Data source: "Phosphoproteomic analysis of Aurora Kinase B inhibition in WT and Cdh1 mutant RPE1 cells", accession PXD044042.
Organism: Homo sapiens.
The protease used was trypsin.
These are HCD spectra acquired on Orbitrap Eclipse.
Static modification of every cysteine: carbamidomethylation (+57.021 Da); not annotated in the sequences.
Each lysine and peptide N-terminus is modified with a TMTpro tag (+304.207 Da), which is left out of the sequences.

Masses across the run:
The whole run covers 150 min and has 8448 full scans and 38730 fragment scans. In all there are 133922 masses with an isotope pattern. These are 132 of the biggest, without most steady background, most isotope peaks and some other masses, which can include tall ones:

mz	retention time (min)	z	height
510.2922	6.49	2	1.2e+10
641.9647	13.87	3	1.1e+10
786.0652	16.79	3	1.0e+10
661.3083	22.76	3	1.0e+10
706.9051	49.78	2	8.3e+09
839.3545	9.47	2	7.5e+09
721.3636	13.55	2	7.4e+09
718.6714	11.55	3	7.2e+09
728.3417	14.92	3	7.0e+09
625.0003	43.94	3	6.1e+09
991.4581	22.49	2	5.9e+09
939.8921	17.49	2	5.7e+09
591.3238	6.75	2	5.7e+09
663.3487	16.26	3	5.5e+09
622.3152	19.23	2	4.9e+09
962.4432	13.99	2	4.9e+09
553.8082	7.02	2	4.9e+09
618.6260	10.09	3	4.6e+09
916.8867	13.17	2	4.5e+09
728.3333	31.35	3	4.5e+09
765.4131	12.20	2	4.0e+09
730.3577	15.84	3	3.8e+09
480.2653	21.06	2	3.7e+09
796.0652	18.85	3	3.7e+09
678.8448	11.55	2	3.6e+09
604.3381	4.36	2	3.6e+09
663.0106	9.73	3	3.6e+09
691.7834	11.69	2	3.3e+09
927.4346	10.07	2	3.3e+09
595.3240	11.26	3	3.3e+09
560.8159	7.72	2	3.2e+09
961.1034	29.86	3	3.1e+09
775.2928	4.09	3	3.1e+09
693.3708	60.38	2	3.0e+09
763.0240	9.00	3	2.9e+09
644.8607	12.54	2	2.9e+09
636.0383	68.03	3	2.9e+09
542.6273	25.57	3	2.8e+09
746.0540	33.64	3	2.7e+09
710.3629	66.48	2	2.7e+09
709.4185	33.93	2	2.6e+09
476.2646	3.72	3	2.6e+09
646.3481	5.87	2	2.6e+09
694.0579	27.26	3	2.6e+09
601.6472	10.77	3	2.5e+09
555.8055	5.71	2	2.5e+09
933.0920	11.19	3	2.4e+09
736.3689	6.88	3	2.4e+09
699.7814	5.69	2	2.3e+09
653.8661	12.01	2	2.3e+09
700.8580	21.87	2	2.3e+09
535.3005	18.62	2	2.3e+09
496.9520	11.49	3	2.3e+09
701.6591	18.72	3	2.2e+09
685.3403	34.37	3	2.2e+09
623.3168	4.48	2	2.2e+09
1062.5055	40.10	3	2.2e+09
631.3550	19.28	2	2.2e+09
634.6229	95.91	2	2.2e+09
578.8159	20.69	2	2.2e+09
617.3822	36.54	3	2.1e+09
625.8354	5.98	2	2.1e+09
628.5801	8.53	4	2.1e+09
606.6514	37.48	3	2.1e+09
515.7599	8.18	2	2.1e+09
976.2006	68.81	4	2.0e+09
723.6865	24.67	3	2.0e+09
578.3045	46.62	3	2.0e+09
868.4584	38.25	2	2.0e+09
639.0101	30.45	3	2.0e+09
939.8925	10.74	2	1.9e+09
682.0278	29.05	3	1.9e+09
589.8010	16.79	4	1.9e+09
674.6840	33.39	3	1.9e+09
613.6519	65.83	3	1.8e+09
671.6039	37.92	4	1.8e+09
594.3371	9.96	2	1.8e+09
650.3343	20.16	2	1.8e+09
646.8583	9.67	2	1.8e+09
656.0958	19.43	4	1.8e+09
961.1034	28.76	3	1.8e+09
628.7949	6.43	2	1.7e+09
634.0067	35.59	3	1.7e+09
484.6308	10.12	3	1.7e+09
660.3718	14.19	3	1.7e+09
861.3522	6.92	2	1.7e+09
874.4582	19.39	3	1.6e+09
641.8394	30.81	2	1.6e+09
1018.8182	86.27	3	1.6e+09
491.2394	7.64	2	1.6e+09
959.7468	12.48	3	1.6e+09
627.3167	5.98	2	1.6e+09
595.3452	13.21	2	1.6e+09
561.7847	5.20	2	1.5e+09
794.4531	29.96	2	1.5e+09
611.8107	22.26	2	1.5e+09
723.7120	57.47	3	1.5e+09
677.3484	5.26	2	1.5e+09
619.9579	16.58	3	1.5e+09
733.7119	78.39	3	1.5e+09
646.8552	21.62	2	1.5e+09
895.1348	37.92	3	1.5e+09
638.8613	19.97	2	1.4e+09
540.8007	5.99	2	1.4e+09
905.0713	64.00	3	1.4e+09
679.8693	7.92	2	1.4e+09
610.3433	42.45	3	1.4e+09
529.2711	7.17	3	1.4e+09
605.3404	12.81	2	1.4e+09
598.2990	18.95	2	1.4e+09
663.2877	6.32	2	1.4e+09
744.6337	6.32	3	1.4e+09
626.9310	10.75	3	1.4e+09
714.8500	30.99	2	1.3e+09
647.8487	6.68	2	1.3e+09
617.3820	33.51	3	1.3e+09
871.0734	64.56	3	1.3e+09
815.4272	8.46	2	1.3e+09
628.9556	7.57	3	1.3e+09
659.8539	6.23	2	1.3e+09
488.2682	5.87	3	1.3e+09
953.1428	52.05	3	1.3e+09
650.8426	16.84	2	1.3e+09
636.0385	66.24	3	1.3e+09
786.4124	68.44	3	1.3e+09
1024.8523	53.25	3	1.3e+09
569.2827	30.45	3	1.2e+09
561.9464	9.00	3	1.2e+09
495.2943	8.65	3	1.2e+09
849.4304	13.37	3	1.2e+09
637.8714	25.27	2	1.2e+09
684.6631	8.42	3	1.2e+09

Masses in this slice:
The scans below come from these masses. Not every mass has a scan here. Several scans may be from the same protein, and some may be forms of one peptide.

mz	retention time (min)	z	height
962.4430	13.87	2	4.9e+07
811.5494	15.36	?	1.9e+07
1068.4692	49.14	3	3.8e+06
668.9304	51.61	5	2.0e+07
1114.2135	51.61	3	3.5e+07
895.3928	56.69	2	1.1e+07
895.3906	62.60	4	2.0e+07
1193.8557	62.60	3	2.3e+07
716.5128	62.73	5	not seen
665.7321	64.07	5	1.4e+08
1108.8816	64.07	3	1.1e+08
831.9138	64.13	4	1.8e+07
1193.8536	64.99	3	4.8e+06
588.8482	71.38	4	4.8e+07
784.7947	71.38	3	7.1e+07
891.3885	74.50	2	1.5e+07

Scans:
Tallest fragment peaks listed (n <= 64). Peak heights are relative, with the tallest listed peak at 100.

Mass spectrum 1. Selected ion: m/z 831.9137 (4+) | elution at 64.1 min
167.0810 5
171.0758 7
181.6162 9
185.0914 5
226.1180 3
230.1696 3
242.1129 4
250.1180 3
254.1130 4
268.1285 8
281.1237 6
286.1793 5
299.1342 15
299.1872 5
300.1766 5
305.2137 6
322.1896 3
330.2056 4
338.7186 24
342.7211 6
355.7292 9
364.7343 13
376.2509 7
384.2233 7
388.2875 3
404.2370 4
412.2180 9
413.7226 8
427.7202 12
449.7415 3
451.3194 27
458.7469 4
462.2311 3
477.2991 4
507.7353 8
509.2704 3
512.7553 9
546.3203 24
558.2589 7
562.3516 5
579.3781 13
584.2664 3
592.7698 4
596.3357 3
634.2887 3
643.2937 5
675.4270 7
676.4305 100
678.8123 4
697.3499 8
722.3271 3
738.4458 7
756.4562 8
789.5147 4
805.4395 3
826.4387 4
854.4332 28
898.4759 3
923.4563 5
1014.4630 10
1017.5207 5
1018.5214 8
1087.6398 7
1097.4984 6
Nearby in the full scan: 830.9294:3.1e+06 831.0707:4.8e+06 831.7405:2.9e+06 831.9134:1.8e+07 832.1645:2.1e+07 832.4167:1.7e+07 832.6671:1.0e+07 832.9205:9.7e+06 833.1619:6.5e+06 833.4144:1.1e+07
Best match: ATS(ph)PLCTSTASMVSSSPSTPSNIPQK
Probability correct: 0.90
Competing matches: none
Protein: CAP-Gly domain-containing linker protein 1 (CLIP1, P30622)
Ion assignments: internal SP-H2O at 167.0810, internal SP at 185.0914, internal PQ at 226.1180, internal PSN-H2O at 281.1237, internal PSN at 299.1342, intact tag at 305.2137, y3-NH3++ at 330.2056, y3++ at 338.7186, b1 at 376.2509, internal PSNI at 412.2180, y1 at 451.3194, b2 at 477.2991, internal PSNIP at 509.2704, b3-H3PO4 at 546.3203, y2-NH3 at 562.3516, y2 at 579.3781, internal PSTPSN at 584.2664, y3 at 676.4305, b5-H3PO4 at 756.4562, y4 at 789.5147, a5 at 826.4387, b5 at 854.4332, b6 at 1014.4630, y7 at 1087.6398, b7-H2O at 1097.4984

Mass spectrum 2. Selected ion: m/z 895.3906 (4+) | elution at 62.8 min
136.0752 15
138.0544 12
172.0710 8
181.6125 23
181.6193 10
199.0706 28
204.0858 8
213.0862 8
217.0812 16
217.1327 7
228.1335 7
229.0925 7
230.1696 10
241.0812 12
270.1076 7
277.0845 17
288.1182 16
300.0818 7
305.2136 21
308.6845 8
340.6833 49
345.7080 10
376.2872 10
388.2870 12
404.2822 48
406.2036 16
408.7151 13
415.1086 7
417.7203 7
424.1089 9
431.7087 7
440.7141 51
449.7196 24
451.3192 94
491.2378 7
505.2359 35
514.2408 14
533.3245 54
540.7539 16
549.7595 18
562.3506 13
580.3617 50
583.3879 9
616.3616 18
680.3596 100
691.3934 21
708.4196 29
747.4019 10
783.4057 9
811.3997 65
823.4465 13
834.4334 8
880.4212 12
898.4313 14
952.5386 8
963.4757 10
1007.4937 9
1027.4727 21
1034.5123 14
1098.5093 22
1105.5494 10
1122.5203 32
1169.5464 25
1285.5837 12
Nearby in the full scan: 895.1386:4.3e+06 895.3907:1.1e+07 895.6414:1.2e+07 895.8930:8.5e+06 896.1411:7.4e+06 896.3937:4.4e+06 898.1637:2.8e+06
Best match: VEM(ox)MSEAALNGNGDDLNNYDS(ph)DDQEK
Probability correct: 0.99
Competing matches: none
Protein: CAP-Gly domain-containing linker protein 1 (CLIP1, P30622)
Ion assignments: immonium Y at 136.0752, internal NG at 172.0710, internal SE-H2O at 199.0706, internal SE at 217.0812, internal LN at 228.1335, internal NN at 229.0925, internal SEA-H2O at 270.1076, internal EM(ox) at 277.0845, internal SEA at 288.1182, intact tag at 305.2136, y3-H2O++ at 345.7080, a1 at 376.2872, b1 at 404.2822, y1 at 451.3192, internal LNNY at 505.2359, b2 at 533.3245, y2-H2O at 562.3506, y2 at 580.3617, b3-CH4SO at 616.3616, b3 at 680.3596, y3-NH3 at 691.3934, y3 at 708.4196, b4-CH4SO at 747.4019, a4 at 783.4057, b4 at 811.3997, y4 at 823.4465, b5-CH4SO at 834.4334, b5-H2O at 880.4212, b5 at 898.4313, b6-CH4SO at 963.4757, y6-H3PO4 at 1007.4937, b6 at 1027.4727, b7-CH4SO at 1034.5123, b7 at 1098.5093, b8-CH4SO at 1105.5494, y7-H3PO4 at 1122.5203, b8 at 1169.5464, y8-H3PO4 at 1285.5837

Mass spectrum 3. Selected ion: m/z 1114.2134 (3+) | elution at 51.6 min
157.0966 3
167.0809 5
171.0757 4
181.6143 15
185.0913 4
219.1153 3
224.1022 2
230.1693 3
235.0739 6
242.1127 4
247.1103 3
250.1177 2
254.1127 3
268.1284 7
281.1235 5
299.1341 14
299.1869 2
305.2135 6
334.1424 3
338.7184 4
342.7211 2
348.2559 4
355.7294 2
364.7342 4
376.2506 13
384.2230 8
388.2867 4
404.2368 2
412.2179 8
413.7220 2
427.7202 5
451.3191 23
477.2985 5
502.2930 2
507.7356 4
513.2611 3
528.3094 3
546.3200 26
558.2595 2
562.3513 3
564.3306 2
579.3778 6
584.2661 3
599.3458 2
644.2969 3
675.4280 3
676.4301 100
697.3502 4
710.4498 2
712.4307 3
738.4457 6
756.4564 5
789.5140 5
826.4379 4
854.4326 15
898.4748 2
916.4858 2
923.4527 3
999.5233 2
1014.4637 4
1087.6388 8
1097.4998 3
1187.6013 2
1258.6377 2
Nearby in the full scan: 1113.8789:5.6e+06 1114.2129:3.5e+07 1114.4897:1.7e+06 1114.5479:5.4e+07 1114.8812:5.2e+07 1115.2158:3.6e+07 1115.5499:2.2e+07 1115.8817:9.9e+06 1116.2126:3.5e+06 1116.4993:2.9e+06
Compared with scan 1, this peptide measures about 15.99 Da heavier. Shared peaks include that scan's b5, b6, y1, y2, y3, y3++, y4 and y7.
Best match: ATS(ph)PLCTSTASM(ox)VSSSPSTPSNIPQK
Probability correct: 0.90
Competing matches: none
Protein: CAP-Gly domain-containing linker protein 1 (CLIP1, P30622)
Ion assignments: internal SP-CO at 157.0966, internal SP-H2O at 167.0809, internal SP at 185.0913, internal M(ox)V-CO at 219.1153, internal SM(ox) at 235.0739, internal M(ox)V at 247.1103, internal PSN-H2O at 281.1235, internal PSN at 299.1341, intact tag at 305.2135, internal SM(ox)V at 334.1424, y3++ at 338.7184, a1 at 348.2559, b1 at 376.2506, internal PSNI at 412.2179, y1 at 451.3191, b2 at 477.2985, b3-H3PO4 at 546.3200, y2-NH3 at 562.3513, y2 at 579.3778, internal PSTPSN at 584.2661, b3 at 644.2969, y3 at 676.4301, b5-H3PO4 at 756.4564, y4 at 789.5140, a5 at 826.4379, b5 at 854.4326, b6-H3PO4 at 916.4858, b6 at 1014.4637, y7 at 1087.6388, b7-H2O at 1097.4998

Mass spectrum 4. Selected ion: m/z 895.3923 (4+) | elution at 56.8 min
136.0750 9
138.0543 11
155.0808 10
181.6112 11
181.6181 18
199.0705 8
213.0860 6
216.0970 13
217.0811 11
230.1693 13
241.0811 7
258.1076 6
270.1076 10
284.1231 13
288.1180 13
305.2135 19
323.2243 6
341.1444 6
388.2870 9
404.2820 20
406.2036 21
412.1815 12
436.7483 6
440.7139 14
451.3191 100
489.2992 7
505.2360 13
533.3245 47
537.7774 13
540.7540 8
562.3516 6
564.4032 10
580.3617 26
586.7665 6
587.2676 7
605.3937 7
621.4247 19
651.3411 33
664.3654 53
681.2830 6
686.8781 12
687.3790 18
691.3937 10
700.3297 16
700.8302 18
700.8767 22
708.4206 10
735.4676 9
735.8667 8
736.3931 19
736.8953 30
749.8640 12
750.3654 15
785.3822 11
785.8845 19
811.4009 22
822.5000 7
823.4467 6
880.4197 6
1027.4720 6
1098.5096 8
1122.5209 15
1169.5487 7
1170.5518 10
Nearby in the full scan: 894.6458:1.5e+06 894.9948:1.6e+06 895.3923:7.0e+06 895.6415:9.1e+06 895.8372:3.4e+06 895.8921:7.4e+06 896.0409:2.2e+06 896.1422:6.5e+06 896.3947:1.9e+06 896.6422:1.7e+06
Same precursor as scan 2, but 6 min earlier. A modification may sit on another residue here, which would move the fragments between the two sites. Recurring here: that scan's b4, b6, b7, b8, y1, y2, y3 and y4.
Best match: VEMM(ox)SEAALNGNGDDLNNYDS(ph)DDQEK
Probability correct: 0.95
Competing matches: none
Protein: CAP-Gly domain-containing linker protein 1 (CLIP1, P30622)
Ion assignments: immonium Y at 136.0750, internal SEA-H2O at 270.1076, internal SEA at 288.1180, intact tag at 305.2135, b1 at 404.2820, y1 at 451.3191, internal LNNY at 505.2360, b2 at 533.3245, y2-H2O at 562.3516, y2 at 580.3617, b3 at 664.3654, y3-NH3 at 691.3937, y3 at 708.4206, b4 at 811.4009, y4 at 823.4467, b5-H2O at 880.4197, b6 at 1027.4720, b7 at 1098.5096, y7-H3PO4 at 1122.5209, b8 at 1169.5487

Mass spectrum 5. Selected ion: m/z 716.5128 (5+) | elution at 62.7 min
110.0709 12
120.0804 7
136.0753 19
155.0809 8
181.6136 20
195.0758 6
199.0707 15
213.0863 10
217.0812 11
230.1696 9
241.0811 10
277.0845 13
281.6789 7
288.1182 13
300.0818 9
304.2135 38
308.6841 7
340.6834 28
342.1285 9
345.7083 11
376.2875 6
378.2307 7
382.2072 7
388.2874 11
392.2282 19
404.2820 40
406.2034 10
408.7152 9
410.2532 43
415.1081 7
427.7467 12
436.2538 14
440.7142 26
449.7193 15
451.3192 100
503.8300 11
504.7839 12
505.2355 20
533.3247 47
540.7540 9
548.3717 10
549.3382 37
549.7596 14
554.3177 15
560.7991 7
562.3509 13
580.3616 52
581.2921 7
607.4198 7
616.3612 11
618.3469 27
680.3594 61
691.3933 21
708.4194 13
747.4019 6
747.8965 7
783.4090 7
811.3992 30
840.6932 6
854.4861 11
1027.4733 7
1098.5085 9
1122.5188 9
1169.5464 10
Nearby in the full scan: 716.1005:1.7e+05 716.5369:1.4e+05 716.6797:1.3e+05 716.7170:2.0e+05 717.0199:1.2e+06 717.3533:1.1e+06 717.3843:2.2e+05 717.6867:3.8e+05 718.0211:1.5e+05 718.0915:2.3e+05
Same neutral mass as scan 2, in a different charge state and at about the same time. Shared peaks include that scan's b3, b4, b6, b7, b8, y1, y2 and y3.
Best match: VEM(ox)MSEAALNGNGDDLNNYDS(ph)DDQEK
Probability correct: 0.80
Competing matches: VEM(ox)MSEAALNGNGDDLNNY(ph)DSDDQEK (confidence 0.10)
These differ only in where the modification sits.
Protein: CAP-Gly domain-containing linker protein 1 (CLIP1, P30622)
Ion assignments under the best match: immonium Y at 136.0753, internal SE-H2O at 199.0707, internal SE at 217.0812, internal EM(ox) at 277.0845, y2-H2O++ at 281.6789, internal SEA at 288.1182, y3-H2O++ at 345.7083, a1 at 376.2875, b1 at 404.2820, y1 at 451.3192, internal LNNY at 505.2355, b2 at 533.3247, y2-H2O at 562.3509, y2 at 580.3616, b3-CH4SO at 616.3612, b3 at 680.3594, y3-NH3 at 691.3933, y3 at 708.4194, b4-CH4SO at 747.4019, a4 at 783.4090, b4 at 811.3992, b6 at 1027.4733, b7 at 1098.5085, y7-H3PO4 at 1122.5188, b8 at 1169.5464

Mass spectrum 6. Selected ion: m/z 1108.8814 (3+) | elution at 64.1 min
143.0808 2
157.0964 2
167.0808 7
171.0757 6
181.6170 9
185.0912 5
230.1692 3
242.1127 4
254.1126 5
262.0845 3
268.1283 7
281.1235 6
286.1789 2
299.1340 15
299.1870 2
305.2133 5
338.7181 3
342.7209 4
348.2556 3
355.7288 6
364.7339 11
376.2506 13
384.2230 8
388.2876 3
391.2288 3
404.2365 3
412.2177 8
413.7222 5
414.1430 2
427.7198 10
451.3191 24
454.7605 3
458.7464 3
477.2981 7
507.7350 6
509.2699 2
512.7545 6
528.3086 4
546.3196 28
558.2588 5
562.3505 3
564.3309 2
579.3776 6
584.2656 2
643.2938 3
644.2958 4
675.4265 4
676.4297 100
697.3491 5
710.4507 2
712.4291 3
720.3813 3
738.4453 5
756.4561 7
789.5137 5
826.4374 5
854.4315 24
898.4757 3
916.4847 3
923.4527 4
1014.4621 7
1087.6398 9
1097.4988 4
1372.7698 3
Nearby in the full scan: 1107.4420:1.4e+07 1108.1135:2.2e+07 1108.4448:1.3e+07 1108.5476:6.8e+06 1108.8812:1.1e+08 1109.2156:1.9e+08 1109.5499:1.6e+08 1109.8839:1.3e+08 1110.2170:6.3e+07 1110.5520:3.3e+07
The same neutral mass as scan 1, at another charge and at about the same time. Shared peaks include scan 1's b5, b6, y1, y2, y3, y3++, y4 and y7.
Best match: ATS(ph)PLCTSTASMVSSSPSTPSNIPQK
Probability correct: 0.90
Competing matches: none
Protein: CAP-Gly domain-containing linker protein 1 (CLIP1, P30622)
Ion assignments: internal SP-CO at 157.0964, internal SP-H2O at 167.0808, internal SP at 185.0912, internal CT at 262.0845, internal PSN-H2O at 281.1235, internal PSN at 299.1340, intact tag at 305.2133, y3++ at 338.7181, a1 at 348.2556, b1 at 376.2506, internal PSNI at 412.2177, y1 at 451.3191, b2 at 477.2981, internal PSNIP at 509.2699, b3-H3PO4 at 546.3196, y2-NH3 at 562.3505, y2 at 579.3776, internal PSTPSN at 584.2656, b3 at 644.2958, y3 at 676.4297, b5-H3PO4 at 756.4561, y4 at 789.5137, a5 at 826.4374, b5 at 854.4315, b6-H3PO4 at 916.4847, b6 at 1014.4621, y7 at 1087.6398, b7-H2O at 1097.4988, y10 at 1372.7698

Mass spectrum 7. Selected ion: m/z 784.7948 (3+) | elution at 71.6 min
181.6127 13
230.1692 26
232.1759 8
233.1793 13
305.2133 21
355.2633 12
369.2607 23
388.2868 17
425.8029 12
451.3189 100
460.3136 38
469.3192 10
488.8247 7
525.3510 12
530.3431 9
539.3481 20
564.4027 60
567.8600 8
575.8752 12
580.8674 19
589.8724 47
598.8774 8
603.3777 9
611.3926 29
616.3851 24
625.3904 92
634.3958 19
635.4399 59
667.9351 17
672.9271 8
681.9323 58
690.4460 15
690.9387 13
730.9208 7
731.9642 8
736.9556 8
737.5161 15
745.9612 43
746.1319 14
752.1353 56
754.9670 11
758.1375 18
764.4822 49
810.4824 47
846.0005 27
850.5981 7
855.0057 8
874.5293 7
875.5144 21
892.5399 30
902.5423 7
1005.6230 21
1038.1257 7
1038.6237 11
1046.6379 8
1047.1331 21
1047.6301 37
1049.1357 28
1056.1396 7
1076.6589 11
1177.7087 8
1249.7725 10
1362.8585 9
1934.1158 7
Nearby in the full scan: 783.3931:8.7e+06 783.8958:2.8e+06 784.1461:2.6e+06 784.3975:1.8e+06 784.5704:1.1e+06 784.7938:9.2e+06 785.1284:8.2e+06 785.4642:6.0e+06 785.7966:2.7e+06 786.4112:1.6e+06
Best match: KIS(ph)GTTALQEALK
Probability correct: 0.95
Competing matches: none
Protein: CAP-Gly domain-containing linker protein 1 (CLIP1, P30622) (or a close relative)
Ion assignments: intact tag at 305.2133, b1++ at 369.2607, b2++ at 425.8029, y1 at 451.3189, b3-H3PO4++ at 460.3136, b4-H3PO4++ at 488.8247, b5-H3PO4++ at 539.3481, y2 at 564.4027, b6-H3PO4++ at 589.8724, b7-H3PO4++ at 625.3904, y3 at 635.4399, b8-H3PO4++ at 681.9323, b8++ at 730.9208, b1 at 737.5161, b9-H3PO4++ at 745.9612, prec-H3PO4+++ at 752.1353, y4 at 764.4822, b10-H3PO4++ at 810.4824, b11-H3PO4++ at 846.0005, b2 at 850.5981, y5-H2O at 874.5293, y5-NH3 at 875.5144, y5 at 892.5399, b12-H3PO4++ at 902.5423, y6 at 1005.6230, y7 at 1076.6589, y8 at 1177.7087, b7-H3PO4 at 1249.7725, b8-H3PO4 at 1362.8585

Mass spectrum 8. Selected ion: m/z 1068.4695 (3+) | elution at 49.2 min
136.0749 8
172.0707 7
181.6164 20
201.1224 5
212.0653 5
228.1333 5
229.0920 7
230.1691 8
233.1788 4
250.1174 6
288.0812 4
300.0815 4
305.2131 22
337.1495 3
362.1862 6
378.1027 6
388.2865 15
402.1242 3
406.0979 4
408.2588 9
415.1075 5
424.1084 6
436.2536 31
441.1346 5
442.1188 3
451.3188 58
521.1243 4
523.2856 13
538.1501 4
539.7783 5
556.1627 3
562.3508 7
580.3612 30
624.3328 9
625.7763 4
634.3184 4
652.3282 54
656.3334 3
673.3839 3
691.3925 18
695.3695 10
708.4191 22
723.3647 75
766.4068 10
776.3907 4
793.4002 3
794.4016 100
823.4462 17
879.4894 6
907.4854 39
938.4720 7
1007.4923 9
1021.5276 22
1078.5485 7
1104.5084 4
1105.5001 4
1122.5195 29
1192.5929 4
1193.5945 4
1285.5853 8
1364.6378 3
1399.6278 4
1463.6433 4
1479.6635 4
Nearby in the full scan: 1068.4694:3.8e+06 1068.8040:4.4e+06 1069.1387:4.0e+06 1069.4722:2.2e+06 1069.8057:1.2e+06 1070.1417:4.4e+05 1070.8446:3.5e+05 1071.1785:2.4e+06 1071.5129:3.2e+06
Against scan 2, this peptide measures about 375.15 Da lighter. The peaks in common include scan 2's y1, y2, y3 and y4. Moved by the same mass: scan 2's b4 to 436.2536 (b1 here), b5 to 523.2856 (b2 here), b6 to 652.3282 (b3 here), b7 to 723.3647 (b4 here), b8 to 794.4016 (b5 here).
Best match: MSEAALNGNGDDLNNYDS(ph)DDQEK
Probability correct: 0.99
Competing matches: none
Protein: CAP-Gly domain-containing linker protein 1 (CLIP1, P30622)
Ion assignments: immonium Y at 136.0749, internal NG at 172.0707, internal LN at 228.1333, internal NN at 229.0920, internal GDD at 288.0812, intact tag at 305.2131, internal NGDD at 402.1242, a1 at 408.2588, b1 at 436.2536, y1 at 451.3188, b2 at 523.2856, y2-H2O at 562.3508, y2 at 580.3612, a3 at 624.3328, b3-H2O at 634.3184, b3 at 652.3282, y3-NH3 at 691.3925, a4 at 695.3695, y3 at 708.4191, b4 at 723.3647, a5 at 766.4068, b5-H2O at 776.3907, b5 at 794.4016, y4 at 823.4462, a6 at 879.4894, b6 at 907.4854, y5 at 938.4720, y6-H3PO4 at 1007.4923, b7 at 1021.5276, b8 at 1078.5485, y7-H3PO4 at 1122.5195, b9 at 1192.5929, b9 13C at 1193.5945, y8-H3PO4 at 1285.5853, b11 at 1364.6378, y9-H3PO4 at 1399.6278, b12 at 1479.6635

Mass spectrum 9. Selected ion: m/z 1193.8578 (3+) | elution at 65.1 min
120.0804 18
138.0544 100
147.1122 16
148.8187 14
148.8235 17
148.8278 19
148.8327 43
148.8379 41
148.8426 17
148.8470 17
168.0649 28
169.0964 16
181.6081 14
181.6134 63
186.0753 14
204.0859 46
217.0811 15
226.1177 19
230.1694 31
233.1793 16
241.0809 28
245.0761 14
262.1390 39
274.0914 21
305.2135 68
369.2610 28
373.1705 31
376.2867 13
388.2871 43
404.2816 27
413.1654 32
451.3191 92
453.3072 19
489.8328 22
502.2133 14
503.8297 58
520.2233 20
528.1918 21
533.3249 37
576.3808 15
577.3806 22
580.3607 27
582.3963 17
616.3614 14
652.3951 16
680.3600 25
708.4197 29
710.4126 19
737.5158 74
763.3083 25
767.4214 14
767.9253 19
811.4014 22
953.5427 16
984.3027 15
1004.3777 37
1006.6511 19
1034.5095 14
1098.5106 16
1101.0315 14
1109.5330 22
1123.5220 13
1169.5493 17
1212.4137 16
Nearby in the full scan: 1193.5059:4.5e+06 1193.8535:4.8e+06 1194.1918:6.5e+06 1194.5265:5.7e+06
Best match: VEM(ox)MSEAALNGNGDDLNNYDS(ph)DDQEK with an M+1 precursor
Probability correct: 0.55
Competing matches: VEM(ox)MSEAALNGNGDDLNNY(ph)DSDDQEK with an M+1 precursor (confidence 0.20); none of these (confidence 0.25)
These differ only in where the modification sits.
Protein: CAP-Gly domain-containing linker protein 1 (CLIP1, P30622), if the peptide is right
Ion assignments under the best match: intact tag at 305.2135, a1 at 376.2867, b1 at 404.2816, y1 at 451.3191, b2 at 533.3249, y2 at 580.3607, b3-CH4SO at 616.3614, b3 at 680.3600, y3 at 708.4197, b4 at 811.4014, b7-CH4SO at 1034.5095, b7 at 1098.5106, b8 at 1169.5493

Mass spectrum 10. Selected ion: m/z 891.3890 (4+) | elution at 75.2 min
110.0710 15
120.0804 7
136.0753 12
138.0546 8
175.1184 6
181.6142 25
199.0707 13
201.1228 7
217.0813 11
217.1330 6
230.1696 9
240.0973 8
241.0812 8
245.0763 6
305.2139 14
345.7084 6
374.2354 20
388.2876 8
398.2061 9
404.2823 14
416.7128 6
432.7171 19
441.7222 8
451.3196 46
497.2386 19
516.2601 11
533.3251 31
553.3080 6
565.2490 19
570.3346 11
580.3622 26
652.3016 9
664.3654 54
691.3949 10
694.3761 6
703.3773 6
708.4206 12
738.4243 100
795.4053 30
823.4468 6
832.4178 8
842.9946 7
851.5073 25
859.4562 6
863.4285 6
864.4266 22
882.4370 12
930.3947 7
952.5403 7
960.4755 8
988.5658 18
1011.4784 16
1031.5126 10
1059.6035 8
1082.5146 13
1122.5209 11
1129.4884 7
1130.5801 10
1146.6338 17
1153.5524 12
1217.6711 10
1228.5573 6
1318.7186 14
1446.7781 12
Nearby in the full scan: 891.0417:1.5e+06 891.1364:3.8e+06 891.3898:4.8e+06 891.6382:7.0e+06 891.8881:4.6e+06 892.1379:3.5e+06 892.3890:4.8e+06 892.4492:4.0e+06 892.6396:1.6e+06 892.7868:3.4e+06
Relative to scan 2, the neutral mass is about 16.01 Da lighter. The peaks in common include scan 2's b1, b2, y1, y2, y3 and y4. Shifted by that mass: scan 2's b3 to 664.3654, b4 to 795.4053, b5 to 882.4370, b6 to 1011.4784, b7 to 1082.5146.
Best match: VEMMSEAALNGNGDDLNNYDS(ph)DDQEK
Probability correct: 0.95
Competing matches: none
Protein: CAP-Gly domain-containing linker protein 1 (CLIP1, P30622)
Ion assignments: immonium Y at 136.0753, intact tag at 305.2139, y3-H2O++ at 345.7084, b1 at 404.2823, y1 at 451.3196, b2 at 533.3251, y2 at 580.3622, b3 at 664.3654, y3-NH3 at 691.3949, y3 at 708.4206, b4 at 795.4053, y4 at 823.4468, b5-H2O at 864.4266, b5 at 882.4370, b6 at 1011.4784, b7 at 1082.5146, y7-H3PO4 at 1122.5209, b8 at 1153.5524

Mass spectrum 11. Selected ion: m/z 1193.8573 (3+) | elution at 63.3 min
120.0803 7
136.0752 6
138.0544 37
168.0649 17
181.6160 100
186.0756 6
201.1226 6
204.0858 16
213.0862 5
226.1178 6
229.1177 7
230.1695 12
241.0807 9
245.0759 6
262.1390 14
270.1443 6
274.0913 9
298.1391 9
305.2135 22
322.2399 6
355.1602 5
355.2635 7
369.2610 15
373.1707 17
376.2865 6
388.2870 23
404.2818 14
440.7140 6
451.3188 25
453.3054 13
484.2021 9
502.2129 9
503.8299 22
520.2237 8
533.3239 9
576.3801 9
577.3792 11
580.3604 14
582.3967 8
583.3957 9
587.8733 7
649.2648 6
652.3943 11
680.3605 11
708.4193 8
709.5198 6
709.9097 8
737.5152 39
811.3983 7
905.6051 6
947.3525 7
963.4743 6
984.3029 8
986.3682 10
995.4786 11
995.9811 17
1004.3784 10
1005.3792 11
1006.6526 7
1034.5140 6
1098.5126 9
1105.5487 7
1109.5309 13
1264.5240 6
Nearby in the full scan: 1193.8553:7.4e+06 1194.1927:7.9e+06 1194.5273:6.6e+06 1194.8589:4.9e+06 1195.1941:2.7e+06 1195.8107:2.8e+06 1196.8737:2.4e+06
Best match: VEM(ox)MSEAALNGNGDDLNNYDS(ph)DDQEK with an M+1 precursor
Probability correct: 0.30
Competing matches: VEM(ox)MSEAALNGNGDDLNNY(ph)DSDDQEK with an M+1 precursor (confidence 0.25); VEM(ox)MS(ph)EAALNGNGDDLNNYDSDDQEK with an M+1 precursor (confidence 0.15); none of these (confidence 0.30)
These differ only in where the modification sits.
Protein: CAP-Gly domain-containing linker protein 1 (CLIP1, P30622), if the peptide is right
Ion assignments under the best match: immonium Y at 136.0752, intact tag at 305.2135, a1 at 376.2865, b1 at 404.2818, y1 at 451.3188, b2 at 533.3239, y2 at 580.3604, b3 at 680.3605, y3 at 708.4193, b4 at 811.3983, b6-CH4SO at 963.4743, b7-CH4SO at 1034.5140, b7 at 1098.5126, b8-CH4SO at 1105.5487

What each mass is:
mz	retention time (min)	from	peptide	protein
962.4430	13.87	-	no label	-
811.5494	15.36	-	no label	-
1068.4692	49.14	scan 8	MSEAALNGNGDDLNNYDS(ph)DDQEK	CLIP1
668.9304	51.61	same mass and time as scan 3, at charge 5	ATS(ph)PLCTSTASM(ox)VSSSPSTPSNIPQK	CLIP1
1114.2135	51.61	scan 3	ATS(ph)PLCTSTASM(ox)VSSSPSTPSNIPQK	CLIP1
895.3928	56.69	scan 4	VEMM(ox)SEAALNGNGDDLNNYDS(ph)DDQEK	CLIP1
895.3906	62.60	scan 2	VEM(ox)MSEAALNGNGDDLNNYDS(ph)DDQEK	CLIP1
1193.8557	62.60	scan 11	VEM(ox)MSEAALNGNGDDLNNYDS(ph)DDQEK with an M+1 precursor (only a guess)	CLIP1, if the peptide is right
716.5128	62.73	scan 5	VEM(ox)MSEAALNGNGDDLNNYDS(ph)DDQEK (site uncertain)	CLIP1
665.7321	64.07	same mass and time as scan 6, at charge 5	ATS(ph)PLCTSTASMVSSSPSTPSNIPQK	CLIP1
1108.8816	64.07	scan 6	ATS(ph)PLCTSTASMVSSSPSTPSNIPQK	CLIP1
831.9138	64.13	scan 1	ATS(ph)PLCTSTASMVSSSPSTPSNIPQK	CLIP1
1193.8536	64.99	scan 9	VEM(ox)MSEAALNGNGDDLNNYDS(ph)DDQEK with an M+1 precursor (uncertain)	CLIP1, if the peptide is right
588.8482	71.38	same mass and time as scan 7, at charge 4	KIS(ph)GTTALQEALK	CLIP1 (or a close relative)
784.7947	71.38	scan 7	KIS(ph)GTTALQEALK	CLIP1 (or a close relative)
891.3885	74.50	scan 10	VEMMSEAALNGNGDDLNNYDS(ph)DDQEK	CLIP1

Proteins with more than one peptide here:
- Scans 1, 2, 3, 4, 5, 6, 7, 8 and 10: 4 peptides of CAP-Gly domain-containing linker protein 1 (CLIP1, P30622). These scans cover residues 145-170, 346-358 and 1344-1369 of its 1438 residues. 1 of the peptides could also come from a close relative. Scans 9 and 11 may belong here too.